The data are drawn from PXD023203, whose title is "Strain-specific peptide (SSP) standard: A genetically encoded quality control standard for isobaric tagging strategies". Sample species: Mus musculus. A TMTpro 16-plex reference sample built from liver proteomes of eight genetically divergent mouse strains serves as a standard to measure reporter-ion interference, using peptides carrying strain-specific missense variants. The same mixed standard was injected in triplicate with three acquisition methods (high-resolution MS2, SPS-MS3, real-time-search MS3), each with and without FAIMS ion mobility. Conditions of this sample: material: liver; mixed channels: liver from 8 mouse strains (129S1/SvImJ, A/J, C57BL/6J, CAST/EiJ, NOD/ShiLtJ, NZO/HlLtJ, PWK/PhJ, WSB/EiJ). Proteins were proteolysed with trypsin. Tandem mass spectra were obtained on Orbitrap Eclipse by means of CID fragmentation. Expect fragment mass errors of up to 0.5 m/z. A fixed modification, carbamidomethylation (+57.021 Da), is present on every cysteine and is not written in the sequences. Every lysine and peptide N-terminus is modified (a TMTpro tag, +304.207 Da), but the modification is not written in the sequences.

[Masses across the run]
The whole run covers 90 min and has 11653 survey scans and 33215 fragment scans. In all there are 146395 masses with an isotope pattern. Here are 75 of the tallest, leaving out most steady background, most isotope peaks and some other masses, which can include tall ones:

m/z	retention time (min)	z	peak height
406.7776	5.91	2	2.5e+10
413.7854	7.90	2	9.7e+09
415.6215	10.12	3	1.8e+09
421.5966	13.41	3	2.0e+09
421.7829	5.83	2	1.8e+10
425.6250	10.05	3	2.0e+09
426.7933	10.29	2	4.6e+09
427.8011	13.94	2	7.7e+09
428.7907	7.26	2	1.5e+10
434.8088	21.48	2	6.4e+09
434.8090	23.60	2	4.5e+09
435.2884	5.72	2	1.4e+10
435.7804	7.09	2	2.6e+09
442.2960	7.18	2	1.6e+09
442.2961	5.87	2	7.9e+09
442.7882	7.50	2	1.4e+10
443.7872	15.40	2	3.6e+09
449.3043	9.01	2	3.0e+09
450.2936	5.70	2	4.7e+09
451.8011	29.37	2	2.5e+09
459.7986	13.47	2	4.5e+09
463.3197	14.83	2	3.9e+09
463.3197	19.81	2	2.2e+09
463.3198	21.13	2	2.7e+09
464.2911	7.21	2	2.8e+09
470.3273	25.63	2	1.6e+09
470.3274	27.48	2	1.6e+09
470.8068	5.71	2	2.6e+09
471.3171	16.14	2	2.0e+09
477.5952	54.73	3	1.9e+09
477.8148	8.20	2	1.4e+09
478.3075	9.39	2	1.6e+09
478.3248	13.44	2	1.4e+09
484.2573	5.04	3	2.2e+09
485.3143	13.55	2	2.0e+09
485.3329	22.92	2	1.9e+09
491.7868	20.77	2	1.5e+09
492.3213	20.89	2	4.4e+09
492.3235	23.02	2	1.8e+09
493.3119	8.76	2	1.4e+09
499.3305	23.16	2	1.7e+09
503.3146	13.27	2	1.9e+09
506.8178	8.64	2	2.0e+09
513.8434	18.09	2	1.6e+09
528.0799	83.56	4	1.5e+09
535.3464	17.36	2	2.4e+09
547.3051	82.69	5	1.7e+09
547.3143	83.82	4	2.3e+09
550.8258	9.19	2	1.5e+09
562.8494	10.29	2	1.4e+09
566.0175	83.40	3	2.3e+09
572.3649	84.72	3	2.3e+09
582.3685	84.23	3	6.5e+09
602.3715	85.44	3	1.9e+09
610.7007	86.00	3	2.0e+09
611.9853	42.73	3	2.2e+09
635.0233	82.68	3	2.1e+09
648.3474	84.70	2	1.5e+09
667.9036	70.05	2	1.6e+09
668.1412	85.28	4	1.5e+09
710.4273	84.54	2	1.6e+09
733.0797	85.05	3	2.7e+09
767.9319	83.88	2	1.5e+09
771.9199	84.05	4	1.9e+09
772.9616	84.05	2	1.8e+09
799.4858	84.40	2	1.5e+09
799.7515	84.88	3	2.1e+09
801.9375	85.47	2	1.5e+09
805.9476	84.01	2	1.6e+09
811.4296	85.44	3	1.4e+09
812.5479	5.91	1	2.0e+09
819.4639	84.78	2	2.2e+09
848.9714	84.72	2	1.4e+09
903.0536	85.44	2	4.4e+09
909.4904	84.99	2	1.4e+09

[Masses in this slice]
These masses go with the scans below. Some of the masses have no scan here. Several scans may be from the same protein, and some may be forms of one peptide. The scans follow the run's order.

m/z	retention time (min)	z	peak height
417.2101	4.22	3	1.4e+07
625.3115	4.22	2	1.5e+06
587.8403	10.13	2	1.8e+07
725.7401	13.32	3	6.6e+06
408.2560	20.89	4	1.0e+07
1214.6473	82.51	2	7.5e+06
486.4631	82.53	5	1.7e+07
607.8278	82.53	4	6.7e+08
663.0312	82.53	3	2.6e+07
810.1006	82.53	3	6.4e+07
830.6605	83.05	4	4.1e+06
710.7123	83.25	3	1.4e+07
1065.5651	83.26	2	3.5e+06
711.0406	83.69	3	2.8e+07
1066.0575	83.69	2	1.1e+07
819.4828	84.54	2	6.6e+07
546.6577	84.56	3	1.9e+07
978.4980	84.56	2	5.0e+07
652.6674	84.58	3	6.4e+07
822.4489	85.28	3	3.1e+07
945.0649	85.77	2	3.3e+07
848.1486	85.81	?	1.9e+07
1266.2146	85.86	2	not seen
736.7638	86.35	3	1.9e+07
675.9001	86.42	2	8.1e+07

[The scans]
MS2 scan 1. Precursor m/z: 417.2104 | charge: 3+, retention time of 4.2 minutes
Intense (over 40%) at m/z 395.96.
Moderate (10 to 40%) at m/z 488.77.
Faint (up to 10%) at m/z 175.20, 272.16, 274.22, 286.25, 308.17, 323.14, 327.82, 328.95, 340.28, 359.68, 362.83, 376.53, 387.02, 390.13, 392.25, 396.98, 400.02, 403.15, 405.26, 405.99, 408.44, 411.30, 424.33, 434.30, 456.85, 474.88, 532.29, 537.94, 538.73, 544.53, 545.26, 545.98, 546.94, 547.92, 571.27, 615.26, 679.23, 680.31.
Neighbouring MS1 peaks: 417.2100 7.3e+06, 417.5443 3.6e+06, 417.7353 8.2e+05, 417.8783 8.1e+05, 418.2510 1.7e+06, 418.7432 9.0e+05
Peaks accounted for: 274.22 [y2 +VR], 532.29 [y4 +EE], 679.23 [y5 +M(+15.99)], 340.28 [y5^2+], 434.30 [b1 +E], 571.27 [b2 +H], 286.25 [b2^2+], 359.68 [b3^2+ +M(+15.99)], 488.77 [b5^2+ +EE], 680.31 [y5 13C]
Best candidate: EHM(+15.99)EEVR
Confidence in the match: 99%
Source protein: Apolipoprotein E (Apoe, P08226)

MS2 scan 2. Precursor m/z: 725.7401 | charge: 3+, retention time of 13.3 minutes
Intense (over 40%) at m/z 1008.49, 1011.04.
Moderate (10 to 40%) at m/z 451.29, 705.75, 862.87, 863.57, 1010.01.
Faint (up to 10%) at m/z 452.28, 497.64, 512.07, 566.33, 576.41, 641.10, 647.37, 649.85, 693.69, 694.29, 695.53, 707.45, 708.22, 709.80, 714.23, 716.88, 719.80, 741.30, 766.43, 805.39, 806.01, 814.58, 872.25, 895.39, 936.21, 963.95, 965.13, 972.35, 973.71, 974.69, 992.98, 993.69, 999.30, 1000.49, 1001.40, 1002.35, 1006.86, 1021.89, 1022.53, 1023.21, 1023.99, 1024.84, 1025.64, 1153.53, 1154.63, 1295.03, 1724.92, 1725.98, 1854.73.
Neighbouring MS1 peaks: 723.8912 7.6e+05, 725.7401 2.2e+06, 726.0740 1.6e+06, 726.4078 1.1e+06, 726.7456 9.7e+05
Peaks accounted for: 451.29 [y1 +K], 566.33 [y2 +D], 766.43 [y4 +AE], 895.39 [y5 +E], 1153.53 [y7 +EE], 1022.53 [b3 +RKE], 512.07 [b3^2+], 576.41 [b4^2+ +E], 641.10 [b5^2+ +E], 705.75 [b6^2+ +E], 805.39 [b8^2+ +AE], 1724.92 [b9 +D], 862.87 [b9^2+], 452.28 [y1 13C], 1725.98 [b9 13C]
Best candidate: RKEEEEAEDK
Confidence in the match: 99%
Source protein: Calreticulin (Calr, P14211)

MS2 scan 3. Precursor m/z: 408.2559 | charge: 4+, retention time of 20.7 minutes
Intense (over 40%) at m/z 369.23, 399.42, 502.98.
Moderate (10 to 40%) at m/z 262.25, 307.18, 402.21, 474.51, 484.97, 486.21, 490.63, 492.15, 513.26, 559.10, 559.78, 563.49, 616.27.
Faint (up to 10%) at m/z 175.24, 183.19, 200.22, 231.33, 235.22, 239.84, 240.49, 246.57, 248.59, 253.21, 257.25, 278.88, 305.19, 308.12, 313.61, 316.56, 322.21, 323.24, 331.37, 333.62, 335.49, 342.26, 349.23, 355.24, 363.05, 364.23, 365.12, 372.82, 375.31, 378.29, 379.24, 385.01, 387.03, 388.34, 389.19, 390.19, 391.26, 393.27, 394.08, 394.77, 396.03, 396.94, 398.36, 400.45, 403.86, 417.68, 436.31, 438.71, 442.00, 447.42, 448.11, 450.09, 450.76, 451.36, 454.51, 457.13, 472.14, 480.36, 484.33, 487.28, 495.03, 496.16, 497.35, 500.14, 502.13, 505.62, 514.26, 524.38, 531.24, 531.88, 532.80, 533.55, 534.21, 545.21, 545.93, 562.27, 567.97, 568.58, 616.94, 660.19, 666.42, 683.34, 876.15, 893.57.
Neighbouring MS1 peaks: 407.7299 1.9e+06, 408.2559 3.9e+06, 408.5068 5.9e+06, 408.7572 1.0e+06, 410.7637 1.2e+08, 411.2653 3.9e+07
Peaks accounted for: 262.25 [y2 +SR], 513.26 [y4 +NH], 257.25 [y4^2+], 683.34 [y6 +GL], 893.57 [y8 +PI], 369.23 [b1^2+ +K], 474.51 [b3^2+ +PI], 502.98 [b4^2+ +G], 559.78 [b5^2+ +L], 616.27 [b6^2+ +N], 486.21 [b8^3+ +HS], 514.26 [y4 13C]
Best candidate: KPIGLNHSR
Confidence in the match: 99%
Source protein: Cytochrome P450 7B1 (Cyp7b1, Q60991)

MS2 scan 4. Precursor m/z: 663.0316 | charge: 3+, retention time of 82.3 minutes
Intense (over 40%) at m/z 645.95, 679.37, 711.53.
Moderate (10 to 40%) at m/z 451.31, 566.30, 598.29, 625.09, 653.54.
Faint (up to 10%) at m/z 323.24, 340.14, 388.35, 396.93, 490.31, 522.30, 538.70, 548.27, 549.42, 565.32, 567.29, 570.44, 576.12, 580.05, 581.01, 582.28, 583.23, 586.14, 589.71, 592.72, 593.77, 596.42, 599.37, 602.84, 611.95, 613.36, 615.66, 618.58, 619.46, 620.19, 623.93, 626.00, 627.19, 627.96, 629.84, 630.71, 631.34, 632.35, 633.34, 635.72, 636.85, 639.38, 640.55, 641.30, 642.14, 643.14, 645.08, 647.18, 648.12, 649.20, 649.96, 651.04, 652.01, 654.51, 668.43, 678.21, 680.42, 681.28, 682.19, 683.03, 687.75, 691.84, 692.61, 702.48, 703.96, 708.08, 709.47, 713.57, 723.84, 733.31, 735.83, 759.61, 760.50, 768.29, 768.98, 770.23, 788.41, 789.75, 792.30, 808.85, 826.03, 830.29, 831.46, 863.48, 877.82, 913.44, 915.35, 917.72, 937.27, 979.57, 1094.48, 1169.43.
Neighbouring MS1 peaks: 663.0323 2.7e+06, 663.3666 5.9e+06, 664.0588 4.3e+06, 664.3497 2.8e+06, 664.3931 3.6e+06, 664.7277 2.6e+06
Peaks accounted for: 451.31 [y1 +K], 566.30 [y2 +D], 679.37 [y3 +L], 979.57 [b7], 1094.48 [b8 +D], 598.29 [b9^2+ +T], 711.53 [b11^2+ +IL], 645.95 [b10-H2O^2+], 567.29 [y2 13C], 680.42 [y3 13C]
Best candidate: TSNTN(+0.98)GVDTILDK
Confidence in the match: 65%
Other contenders: TSN(+0.98)TNGVDTILDK (confidence 20%)
Source protein: Long-chain fatty acid transport protein 2 (Slc27a2, O35488)

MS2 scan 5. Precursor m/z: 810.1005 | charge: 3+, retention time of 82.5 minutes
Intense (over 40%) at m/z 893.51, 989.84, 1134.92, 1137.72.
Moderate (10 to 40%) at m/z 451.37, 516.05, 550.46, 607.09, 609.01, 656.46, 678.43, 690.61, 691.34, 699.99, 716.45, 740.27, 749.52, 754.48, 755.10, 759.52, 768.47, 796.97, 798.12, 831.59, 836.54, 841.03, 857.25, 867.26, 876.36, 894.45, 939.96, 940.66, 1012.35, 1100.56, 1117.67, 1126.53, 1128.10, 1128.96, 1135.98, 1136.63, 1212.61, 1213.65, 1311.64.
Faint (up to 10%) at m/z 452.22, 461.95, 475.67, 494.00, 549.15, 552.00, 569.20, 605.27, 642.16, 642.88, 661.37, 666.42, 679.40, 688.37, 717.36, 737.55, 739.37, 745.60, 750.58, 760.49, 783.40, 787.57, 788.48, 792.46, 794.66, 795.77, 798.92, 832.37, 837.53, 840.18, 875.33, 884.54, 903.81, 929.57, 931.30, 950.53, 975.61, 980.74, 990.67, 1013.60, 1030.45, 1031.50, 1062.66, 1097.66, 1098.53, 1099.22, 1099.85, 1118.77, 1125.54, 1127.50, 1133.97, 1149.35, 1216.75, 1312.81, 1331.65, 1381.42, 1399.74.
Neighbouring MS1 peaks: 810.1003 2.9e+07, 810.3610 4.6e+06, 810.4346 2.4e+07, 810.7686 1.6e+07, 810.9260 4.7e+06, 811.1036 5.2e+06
Peaks accounted for: 451.37 [y1 +K], 550.46 [y2 +V], 678.43 [y3 +Q], 749.52 [y4 +A], 836.54 [y5 +S], 893.51 [y6 +G], 516.05 [y7^2+ +H], 1117.67 [y8 +S], 1216.75 [y9 +V], 609.01 [y9^2+], 666.42 [y10^2+ +D], 740.27 [y11^2+ +F], 857.25 [y13^2+ +PH], 1012.35 [y15^2+ +YF], 716.45 [b3 +TYF], 950.53 [b5 +PH], 1097.66 [b6 +F], 1212.61 [b7 +D], 607.09 [b7^2+], 1311.64 [b8 +V], 656.46 [b8^2+], 699.99 [b9^2+ +S], 768.47 [b10^2+ +H], 796.97 [b11^2+ +G], 939.96 [b14^2+ +SAQ], 989.84 [b15^2+ +V], 1013.60 [y7-NH3], 759.52 [b10-H2O^2+], 831.59 [b12-H2O^2+], 688.37 [a3], 452.22 [y1 13C], 679.40 [y3 13C], 717.36 [b3 13C], 750.58 [y4 13C], 837.53 [y5 13C], 894.45 [y6 13C], 1098.53 [b6 13C], 1118.77 [y8 13C], 1213.65 [b7 13C], 1312.81 [b8 13C]
Best candidate: TYFPHFDVSHGSAQVK
Confidence in the match: 99%
Source protein: Hemoglobin subunit alpha (Hba, P01942) (or a close relative)

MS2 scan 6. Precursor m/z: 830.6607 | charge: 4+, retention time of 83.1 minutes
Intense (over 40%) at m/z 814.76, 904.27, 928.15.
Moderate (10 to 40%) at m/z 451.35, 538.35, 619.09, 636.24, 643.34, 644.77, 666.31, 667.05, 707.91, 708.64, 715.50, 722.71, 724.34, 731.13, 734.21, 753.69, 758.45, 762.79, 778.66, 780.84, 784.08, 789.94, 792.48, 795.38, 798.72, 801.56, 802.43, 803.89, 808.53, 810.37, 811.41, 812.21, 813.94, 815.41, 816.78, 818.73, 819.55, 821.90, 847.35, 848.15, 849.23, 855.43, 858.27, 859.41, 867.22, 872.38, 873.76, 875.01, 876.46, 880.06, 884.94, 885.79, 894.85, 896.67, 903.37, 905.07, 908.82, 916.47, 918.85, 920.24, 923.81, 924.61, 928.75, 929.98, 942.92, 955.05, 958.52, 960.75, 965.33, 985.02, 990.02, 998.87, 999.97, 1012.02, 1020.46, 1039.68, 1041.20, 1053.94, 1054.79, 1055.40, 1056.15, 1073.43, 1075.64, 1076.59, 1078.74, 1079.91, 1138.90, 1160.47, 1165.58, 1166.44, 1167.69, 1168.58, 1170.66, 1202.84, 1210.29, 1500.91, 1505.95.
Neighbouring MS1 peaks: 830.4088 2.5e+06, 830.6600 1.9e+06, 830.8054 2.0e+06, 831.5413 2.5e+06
Peaks accounted for: 451.35 [y1 +K], 538.35 [y2 +S], 666.31 [y4 +GA], 916.47 [y6 +HL], 815.41 [y12^2+], 1165.58 [b8], 802.43 [b12^2+], 903.37 [b14^2+ +SD], 1202.84 [b19^2+]
Best candidate: M(+15.99)EVGPTMVGDEHSDPELMQHLGASK
Confidence in the match: 50%
Other contenders: MEVGPTM(+15.99)VGDEHSDPELMQHLGASK (confidence 35%)
Source protein: GTP cyclohydrolase 1 feedback regulatory protein (Gchfr, P99025)

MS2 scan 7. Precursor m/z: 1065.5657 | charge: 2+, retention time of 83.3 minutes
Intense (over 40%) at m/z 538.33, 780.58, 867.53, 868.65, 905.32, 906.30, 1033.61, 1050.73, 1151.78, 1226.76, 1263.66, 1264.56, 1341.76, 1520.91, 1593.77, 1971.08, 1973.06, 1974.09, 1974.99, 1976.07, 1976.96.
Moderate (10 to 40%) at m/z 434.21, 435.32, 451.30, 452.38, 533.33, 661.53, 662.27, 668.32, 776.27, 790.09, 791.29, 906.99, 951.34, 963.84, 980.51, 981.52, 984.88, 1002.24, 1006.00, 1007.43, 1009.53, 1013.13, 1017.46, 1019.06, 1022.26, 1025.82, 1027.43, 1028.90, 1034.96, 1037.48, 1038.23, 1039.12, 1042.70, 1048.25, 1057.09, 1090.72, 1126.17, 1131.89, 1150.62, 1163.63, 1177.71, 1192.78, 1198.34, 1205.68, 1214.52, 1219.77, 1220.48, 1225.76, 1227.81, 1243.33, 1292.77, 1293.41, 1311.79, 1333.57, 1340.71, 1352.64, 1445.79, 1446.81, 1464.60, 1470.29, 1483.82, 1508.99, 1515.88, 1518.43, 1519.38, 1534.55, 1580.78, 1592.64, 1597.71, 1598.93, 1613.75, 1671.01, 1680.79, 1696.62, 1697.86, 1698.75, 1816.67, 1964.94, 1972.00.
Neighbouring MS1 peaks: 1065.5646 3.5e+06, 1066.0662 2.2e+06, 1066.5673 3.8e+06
Peaks accounted for: 451.30 [y1 +K], 538.33 [y2 +S], 780.58 [y4 +LE], 867.53 [y5 +S], 980.51 [y6 +L], 1225.76 [y8 +MN], 1340.71 [y9 +D], 1597.71 [y11 +QE], 434.21 [b1 +E], 533.33 [b2 +V], 661.53 [b3 +Q], 905.32 [b5 +ED], 1150.62 [b7 +MN], 1263.66 [b8 +L], 1592.64 [b11 +SLE], 1580.78 [y11-NH3], 1445.79 [b10-H2O], 906.30 [b5 13C], 1446.81 [b10-H2O 13C]
Best candidate: EVQEDMNLSLESK
Confidence in the match: 99%
Source protein: Cytochrome P450 7B1 (Cyp7b1, Q60991)

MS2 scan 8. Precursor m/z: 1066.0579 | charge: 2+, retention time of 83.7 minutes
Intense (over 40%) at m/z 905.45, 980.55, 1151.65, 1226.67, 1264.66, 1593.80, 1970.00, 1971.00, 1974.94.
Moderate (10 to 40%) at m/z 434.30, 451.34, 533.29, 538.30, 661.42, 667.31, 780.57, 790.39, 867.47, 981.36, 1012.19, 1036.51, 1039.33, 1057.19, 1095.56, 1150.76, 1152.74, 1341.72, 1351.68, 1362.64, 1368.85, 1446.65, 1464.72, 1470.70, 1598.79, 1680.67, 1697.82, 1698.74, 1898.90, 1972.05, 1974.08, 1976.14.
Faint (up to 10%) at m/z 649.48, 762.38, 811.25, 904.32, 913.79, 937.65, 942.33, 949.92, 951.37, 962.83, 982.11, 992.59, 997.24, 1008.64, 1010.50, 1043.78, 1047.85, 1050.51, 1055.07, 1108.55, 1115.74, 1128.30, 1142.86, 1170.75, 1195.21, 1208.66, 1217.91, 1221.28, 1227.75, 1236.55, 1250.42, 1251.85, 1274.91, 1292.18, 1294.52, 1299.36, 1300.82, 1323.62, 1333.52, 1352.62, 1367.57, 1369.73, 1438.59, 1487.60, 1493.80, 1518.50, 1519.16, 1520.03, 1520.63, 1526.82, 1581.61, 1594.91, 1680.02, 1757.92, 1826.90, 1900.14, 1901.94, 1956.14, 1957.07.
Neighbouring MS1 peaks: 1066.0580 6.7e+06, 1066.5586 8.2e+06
Compared with scan 7, this peptide measures about 0.98 Da heavier. Recurring here: scan 7's b2, b3, b5, y1, y2, y4, y5 and y6.
Peaks accounted for: 451.34 [y1 +K], 538.30 [y2 +S], 667.31 [y3 +E], 780.57 [y4 +L], 867.47 [y5 +S], 980.55 [y6 +L], 1095.56 [y7 +N(+0.98)], 1226.67 [y8 +M], 1341.72 [y9 +D], 1470.70 [y10 +E], 1598.79 [y11 +Q], 1697.82 [y12 +V], 434.30 [b1 +E], 533.29 [b2 +V], 661.42 [b3 +Q], 790.39 [b4 +E], 905.45 [b5 +D], 1036.51 [b6 +M], 1151.65 [b7 +N(+0.98)], 1264.66 [b8 +L], 1351.68 [b9 +S], 1464.72 [b10 +L], 1593.80 [b11 +E], 1680.67 [b12 +S], 649.48 [y3-H2O], 1208.66 [y8-H2O], 1446.65 [b10-H2O], 1057.19 [precursor-H2O^2+], 981.36 [y6 13C], 1152.74 [b7 13C], 1227.75 [y8 13C], 1352.62 [b9 13C], 1594.91 [b11 13C], 1698.74 [y12 13C]
Best candidate: EVQEDMN(+0.98)LSLESK
Confidence in the match: 99%
Source protein: Cytochrome P450 7B1 (Cyp7b1, Q60991)

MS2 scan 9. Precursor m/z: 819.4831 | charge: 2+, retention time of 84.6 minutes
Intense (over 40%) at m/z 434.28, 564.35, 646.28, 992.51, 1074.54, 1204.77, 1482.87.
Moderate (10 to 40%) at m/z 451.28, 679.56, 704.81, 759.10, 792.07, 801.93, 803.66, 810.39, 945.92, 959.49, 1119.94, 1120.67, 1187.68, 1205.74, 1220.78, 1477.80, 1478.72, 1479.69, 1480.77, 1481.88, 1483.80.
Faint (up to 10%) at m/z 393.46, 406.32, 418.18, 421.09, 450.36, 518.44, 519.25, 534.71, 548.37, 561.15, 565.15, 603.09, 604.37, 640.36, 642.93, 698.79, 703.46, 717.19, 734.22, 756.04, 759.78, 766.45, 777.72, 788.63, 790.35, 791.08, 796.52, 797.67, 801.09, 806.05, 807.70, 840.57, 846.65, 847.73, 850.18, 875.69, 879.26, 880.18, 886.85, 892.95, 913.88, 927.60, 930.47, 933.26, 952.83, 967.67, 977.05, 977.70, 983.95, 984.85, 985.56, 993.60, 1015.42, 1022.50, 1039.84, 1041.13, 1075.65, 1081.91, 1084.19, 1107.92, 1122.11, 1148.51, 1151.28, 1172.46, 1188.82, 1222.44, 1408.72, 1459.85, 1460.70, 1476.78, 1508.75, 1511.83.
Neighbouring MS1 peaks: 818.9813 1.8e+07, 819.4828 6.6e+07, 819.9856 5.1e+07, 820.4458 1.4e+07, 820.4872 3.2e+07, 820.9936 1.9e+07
Peaks accounted for: 451.28 [y1 +K], 564.35 [y2 +I], 679.56 [y3 +D], 992.51 [y6 +LSL], 1204.77 [y8 +PD], 603.09 [y8^2+], 434.28 [b1 +E], 646.28 [b3 +PD], 959.49 [b6 +LSL], 1074.54 [b7 +D], 1187.68 [b8 +I], 406.32 [a1], 810.39 [precursor-H2O^2+], 565.15 [y2 13C], 993.60 [y6 13C], 1075.65 [b7 13C], 1188.82 [b8 13C], 1205.74 [y8 13C]
Best candidate: EPDLSLDIK
Confidence in the match: 99%
Source protein: Major urinary protein 3 (Mup3, P04939)

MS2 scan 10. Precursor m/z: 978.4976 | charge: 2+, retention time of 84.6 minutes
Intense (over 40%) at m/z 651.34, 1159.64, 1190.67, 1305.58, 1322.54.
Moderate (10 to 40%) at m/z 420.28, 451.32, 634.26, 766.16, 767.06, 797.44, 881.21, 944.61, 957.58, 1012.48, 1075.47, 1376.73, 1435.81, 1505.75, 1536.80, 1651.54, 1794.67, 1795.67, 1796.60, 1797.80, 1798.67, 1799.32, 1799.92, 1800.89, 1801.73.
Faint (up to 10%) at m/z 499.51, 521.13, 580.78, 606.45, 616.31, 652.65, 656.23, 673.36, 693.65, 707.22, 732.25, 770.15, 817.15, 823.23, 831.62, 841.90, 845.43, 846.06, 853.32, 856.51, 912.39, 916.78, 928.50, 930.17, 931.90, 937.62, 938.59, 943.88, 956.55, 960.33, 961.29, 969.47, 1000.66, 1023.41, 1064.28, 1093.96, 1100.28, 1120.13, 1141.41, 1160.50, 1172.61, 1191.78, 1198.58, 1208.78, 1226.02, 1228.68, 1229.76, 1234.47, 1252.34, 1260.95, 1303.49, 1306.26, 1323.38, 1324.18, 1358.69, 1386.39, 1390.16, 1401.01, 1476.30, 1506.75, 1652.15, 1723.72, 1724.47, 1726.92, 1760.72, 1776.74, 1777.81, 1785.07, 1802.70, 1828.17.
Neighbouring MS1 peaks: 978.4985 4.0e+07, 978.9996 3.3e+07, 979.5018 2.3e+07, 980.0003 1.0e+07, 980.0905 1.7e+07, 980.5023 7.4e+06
Peaks accounted for: 451.32 [y1 +K], 651.34 [y3 +AE], 766.16 [y4 +D], 881.21 [y5 +D], 1012.48 [y6 +M], 1159.64 [y7 +F], 1322.54 [y8 +Y], 1435.81 [y9 +L], 1536.80 [y10 +T], 420.28 [b1 +D], 521.13 [b2 +T], 634.26 [b3 +L], 797.44 [b4 +Y], 944.61 [b5 +F], 1075.47 [b6 +M], 1190.67 [b7 +D], 1305.58 [b8 +D], 1376.73 [b9 +A], 1505.75 [b10 +E], 616.31 [b3-H2O], 1172.61 [b7-H2O], 1358.69 [b9-H2O], 606.45 [a3], 969.47 [precursor-H2O^2+], 767.06 [y4 13C], 1160.50 [y7 13C], 1191.78 [b7 13C], 1323.38 [y8 13C], 1506.75 [b10 13C]
Best candidate: DTLYFMDDAEK
Confidence in the match: 99%
Source protein: Long-chain fatty acid transport protein 2 (Slc27a2, O35488)

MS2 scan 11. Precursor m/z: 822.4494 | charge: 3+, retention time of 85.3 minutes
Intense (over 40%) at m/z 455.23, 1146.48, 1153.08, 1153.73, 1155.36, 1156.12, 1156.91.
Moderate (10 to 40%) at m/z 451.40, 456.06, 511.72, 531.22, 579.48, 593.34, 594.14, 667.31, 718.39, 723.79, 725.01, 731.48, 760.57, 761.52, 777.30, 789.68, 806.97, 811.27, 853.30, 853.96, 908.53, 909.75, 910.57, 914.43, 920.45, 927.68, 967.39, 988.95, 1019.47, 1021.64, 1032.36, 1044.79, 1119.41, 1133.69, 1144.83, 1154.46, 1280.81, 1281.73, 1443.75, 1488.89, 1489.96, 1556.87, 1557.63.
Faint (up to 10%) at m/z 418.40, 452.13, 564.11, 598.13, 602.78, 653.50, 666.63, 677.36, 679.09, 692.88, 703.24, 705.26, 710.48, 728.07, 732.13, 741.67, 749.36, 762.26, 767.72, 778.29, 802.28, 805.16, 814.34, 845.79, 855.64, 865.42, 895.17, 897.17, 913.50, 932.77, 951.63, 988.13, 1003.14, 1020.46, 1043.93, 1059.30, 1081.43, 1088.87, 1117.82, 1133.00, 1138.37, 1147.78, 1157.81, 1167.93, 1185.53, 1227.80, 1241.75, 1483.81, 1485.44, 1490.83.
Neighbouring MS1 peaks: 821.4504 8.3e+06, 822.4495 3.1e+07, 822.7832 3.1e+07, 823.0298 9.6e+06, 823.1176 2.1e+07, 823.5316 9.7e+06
Peaks accounted for: 760.57 [y6], 932.77 [y8 +GD], 1019.47 [y9 +S], 1133.69 [y10 +N], 1280.81 [y11 +F], 1443.75 [y12 +Y], 1556.87 [y13 +I], 865.42 [y15^2+ +GD], 909.75 [b3 +KGD], 455.23 [b3^2+], 593.34 [b5^2+ +IY], 667.31 [b6^2+ +F], 767.72 [b8^2+ +NS], 1032.36 [b13^2+], 1088.87 [b14^2+ +I], 1146.48 [b15^2+ +D], 761.52 [y6 13C], 910.57 [b3 13C], 1020.46 [y9 13C], 1281.73 [y11 13C]
Best candidate: KGDIYFNSGDLLMIDR
Confidence in the match: 99%
Source protein: Long-chain fatty acid transport protein 2 (Slc27a2, O35488)

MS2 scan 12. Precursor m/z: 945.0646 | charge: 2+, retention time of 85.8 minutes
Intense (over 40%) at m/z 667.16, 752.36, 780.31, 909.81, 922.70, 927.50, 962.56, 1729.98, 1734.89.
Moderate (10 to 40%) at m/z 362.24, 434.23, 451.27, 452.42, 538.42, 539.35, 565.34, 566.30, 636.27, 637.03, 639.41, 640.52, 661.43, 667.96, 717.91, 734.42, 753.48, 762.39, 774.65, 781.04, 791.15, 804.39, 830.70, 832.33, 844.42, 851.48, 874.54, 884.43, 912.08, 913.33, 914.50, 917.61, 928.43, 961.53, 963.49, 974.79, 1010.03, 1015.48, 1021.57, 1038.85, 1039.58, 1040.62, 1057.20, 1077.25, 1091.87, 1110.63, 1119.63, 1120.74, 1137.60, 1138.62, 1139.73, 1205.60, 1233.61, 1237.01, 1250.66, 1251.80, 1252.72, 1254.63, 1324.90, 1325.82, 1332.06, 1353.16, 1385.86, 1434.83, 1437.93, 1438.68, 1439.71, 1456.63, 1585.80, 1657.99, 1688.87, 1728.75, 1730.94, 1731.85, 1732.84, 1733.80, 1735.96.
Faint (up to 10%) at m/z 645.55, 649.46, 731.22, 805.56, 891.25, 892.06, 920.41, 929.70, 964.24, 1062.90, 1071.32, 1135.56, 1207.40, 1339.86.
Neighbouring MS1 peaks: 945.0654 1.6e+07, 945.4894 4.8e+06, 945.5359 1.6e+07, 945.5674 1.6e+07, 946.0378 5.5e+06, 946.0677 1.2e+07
Peaks accounted for: 451.27 [y1 +K], 538.42 [y2 +S], 639.41 [y3 +T], 752.36 [y4 +L], 851.48 [y5 +V], 1039.58 [y7 +ST], 1138.62 [y8 +V], 1324.90 [y10 +AS(+27.99)], 1437.93 [y11 +L], 565.34 [b2 +FL], 636.27 [b3 +A], 1137.60 [b8], 1250.66 [b9 +L], 1438.68 [b11 +TS], 434.23 [y1-NH3], 832.33 [b5-H2O], 1119.63 [b8-H2O], 539.35 [y2 13C], 640.52 [y3 13C], 753.48 [y4 13C], 1439.71 [b11 13C]
Best candidate: FLAS(+27.99)VSTVLTSK
Confidence in the match: 35%
Other contenders: FIAS(+27.99)VSTVLTSK (confidence 35%); FLASVST(+27.99)VLTSK (confidence 15%)
Source protein: Hemoglobin subunit alpha (Hba, P01942) (or a close relative)

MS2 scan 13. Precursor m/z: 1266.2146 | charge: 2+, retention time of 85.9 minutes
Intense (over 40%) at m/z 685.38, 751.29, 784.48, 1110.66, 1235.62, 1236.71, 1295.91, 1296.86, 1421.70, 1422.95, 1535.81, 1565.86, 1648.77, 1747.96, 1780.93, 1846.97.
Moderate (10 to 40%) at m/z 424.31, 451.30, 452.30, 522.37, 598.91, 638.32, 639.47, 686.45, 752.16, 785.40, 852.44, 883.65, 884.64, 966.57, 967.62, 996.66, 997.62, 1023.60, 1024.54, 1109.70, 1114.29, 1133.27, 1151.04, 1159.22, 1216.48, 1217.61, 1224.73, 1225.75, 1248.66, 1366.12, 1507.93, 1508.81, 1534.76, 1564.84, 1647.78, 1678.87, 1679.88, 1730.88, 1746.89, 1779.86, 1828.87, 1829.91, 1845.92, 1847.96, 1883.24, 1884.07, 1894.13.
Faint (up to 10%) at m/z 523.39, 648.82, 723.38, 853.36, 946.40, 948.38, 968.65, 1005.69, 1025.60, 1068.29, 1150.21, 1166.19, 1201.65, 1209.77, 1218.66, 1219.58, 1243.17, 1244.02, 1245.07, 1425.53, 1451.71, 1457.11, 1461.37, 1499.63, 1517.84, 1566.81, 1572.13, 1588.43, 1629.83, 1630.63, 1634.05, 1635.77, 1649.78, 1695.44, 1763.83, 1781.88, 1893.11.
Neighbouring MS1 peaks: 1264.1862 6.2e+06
Peaks accounted for: 451.30 [y1 +K], 522.37 [y2 +A], 685.38 [y3 +Y], 784.48 [y4 +V], 883.65 [y5 +V], 996.66 [y6 +L], 1109.70 [y7 +I], 1224.73 [y8 +D], 1295.91 [y9 +A], 1507.93 [y11 +PD], 1564.84 [y12 +G], 1678.87 [y13 +N], 1779.86 [y14 +T], 1893.11 [y15 +I], 452.30 [b1 +F], 638.32 [b2 +W], 751.29 [b3 +I], 852.44 [b4 +T], 966.57 [b5 +N], 1023.60 [b6 +G], 1235.62 [b8 +PD], 1421.70 [b10 +AD], 1534.76 [b11 +I], 1647.78 [b12 +L], 1746.89 [b13 +V], 1845.92 [b14 +V], 1517.84 [b11-NH3], 1629.83 [b12-H2O], 1828.87 [b14-NH3], 424.31 [a1], 723.38 [a3], 523.39 [y2 13C], 639.47 [b2 13C], 686.45 [y3 13C], 752.16 [b3 13C], 785.40 [y4 13C], 853.36 [b4 13C], 967.62 [b5 13C], 997.62 [y6 13C], 1024.54 [b6 13C], 1225.75 [y8 13C], 1630.63 [b12-H2O 13C], 1829.91 [b14-NH3 13C]
Best candidate: FWITNGPDADILVVYAK as its M+1 isotope
Confidence in the match: 99%
Source protein: Isovaleryl-CoA dehydrogenase, mitochondrial (Ivd, Q9JHI5)

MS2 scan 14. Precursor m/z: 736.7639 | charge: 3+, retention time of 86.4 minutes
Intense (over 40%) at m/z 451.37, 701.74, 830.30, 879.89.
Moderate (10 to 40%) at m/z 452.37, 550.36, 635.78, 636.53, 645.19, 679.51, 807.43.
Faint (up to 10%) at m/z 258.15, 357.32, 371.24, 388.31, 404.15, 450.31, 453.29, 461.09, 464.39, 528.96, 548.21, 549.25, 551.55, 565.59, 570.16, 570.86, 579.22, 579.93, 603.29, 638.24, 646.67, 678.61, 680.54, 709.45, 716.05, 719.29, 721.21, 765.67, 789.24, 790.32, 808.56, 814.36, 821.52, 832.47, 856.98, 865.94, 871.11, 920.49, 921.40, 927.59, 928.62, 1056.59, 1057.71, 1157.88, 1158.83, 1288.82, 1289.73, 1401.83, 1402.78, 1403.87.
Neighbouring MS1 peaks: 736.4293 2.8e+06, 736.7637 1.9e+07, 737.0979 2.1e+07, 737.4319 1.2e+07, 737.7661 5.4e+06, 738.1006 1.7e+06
Peaks accounted for: 451.37 [y1 +K], 550.36 [y2 +V], 679.51 [y3 +E], 807.43 [y4 +Q], 920.49 [y5 +I], 814.36 [b5], 464.39 [b6^2+ +L], 1056.59 [b7 +E], 579.22 [b8^2+ +T], 1288.82 [b9 +M], 645.19 [b9^2+], 1401.83 [b10 +I], 701.74 [b10^2+], 765.67 [b11^2+ +Q], 830.30 [b12^2+ +E], 879.89 [b13^2+ +V], 635.78 [b9-H2O^2+], 452.37 [y1 13C], 551.55 [y2 13C], 680.54 [y3 13C], 808.56 [y4 13C], 921.40 [y5 13C], 1057.71 [b7 13C], 1289.73 [b9 13C], 1402.78 [b10 13C]
Best candidate: PLDALLETMIQEVK
Confidence in the match: 99%
Source protein: Cytochrome P450 7B1 (Cyp7b1, Q60991)

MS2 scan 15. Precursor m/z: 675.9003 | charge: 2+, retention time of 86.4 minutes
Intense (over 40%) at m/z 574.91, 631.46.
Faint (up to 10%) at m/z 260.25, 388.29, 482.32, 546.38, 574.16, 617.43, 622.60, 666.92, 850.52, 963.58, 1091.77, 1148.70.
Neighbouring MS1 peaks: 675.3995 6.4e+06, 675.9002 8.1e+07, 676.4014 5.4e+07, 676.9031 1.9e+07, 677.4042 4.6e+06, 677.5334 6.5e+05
Peaks accounted for: 260.25 [y3 +GLA], 388.29 [y4 +Q], 850.52 [b5], 963.58 [b6 +L], 1091.77 [b7 +Q], 1148.70 [b8 +G], 666.92 [precursor-H2O^2+]
Best candidate: GLLDFLQGLA
Confidence in the match: 90%
Source protein: Putative protein-lysine deacylase ABHD14B (Abhd14b, Q8VCR7)

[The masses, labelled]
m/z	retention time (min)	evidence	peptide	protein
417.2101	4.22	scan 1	EHM(+15.99)EEVR	Apoe
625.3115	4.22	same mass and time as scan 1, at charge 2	EHM(+15.99)EEVR	Apoe
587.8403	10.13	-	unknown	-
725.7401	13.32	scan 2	RKEEEEAEDK	Calr
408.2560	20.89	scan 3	KPIGLNHSR	Cyp7b1
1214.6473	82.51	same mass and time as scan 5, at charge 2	TYFPHFDVSHGSAQVK	Hba (or a close relative)
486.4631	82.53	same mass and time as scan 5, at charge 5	TYFPHFDVSHGSAQVK	Hba (or a close relative)
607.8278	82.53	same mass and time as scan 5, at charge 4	TYFPHFDVSHGSAQVK	Hba (or a close relative)
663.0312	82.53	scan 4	TSNTN(+0.98)GVDTILDK (site uncertain)	Slc27a2
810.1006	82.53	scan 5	TYFPHFDVSHGSAQVK	Hba (or a close relative)
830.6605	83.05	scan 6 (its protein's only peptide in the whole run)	M(+15.99)EVGPTMVGDEHSDPELMQHLGASK (site uncertain)	Gchfr (rests on one peptide)
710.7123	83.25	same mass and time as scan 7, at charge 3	EVQEDMNLSLESK	Cyp7b1
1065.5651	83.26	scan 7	EVQEDMNLSLESK	Cyp7b1
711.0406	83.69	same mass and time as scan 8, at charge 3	EVQEDMN(+0.98)LSLESK	Cyp7b1
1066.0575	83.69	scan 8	EVQEDMN(+0.98)LSLESK	Cyp7b1
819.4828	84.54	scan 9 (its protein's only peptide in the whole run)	EPDLSLDIK	Mup3 (rests on one peptide)
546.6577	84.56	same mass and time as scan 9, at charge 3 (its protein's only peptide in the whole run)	EPDLSLDIK	Mup3 (rests on one peptide)
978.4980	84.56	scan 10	DTLYFMDDAEK	Slc27a2
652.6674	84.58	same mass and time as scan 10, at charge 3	DTLYFMDDAEK	Slc27a2
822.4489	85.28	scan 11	KGDIYFNSGDLLMIDR	Slc27a2
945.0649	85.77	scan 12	FLAS(+27.99)VSTVLTSK (site uncertain)	Hba (or a close relative)
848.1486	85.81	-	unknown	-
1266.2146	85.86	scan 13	FWITNGPDADILVVYAK as its M+1 isotope	Ivd
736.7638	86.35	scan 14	PLDALLETMIQEVK	Cyp7b1
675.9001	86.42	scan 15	GLLDFLQGLA	Abhd14b

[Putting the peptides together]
- Scans 3, 7, 8 and 14: 3 peptides of Cytochrome P450 7B1 (Cyp7b1, Q60991). These scans cover residues 147-160, 369-381 and 476-484 of its 507 residues.
- Scans 4, 10 and 11: 3 peptides of Long-chain fatty acid transport protein 2 (Slc27a2, O35488). These scans cover residues 185-197, 456-471 and 590-600 of its 620 residues.
- Scans 5 and 12: 2 peptides of Hemoglobin subunit alpha (Hba, P01942). These scans cover residues 42-57 and 129-140 of its 142 residues.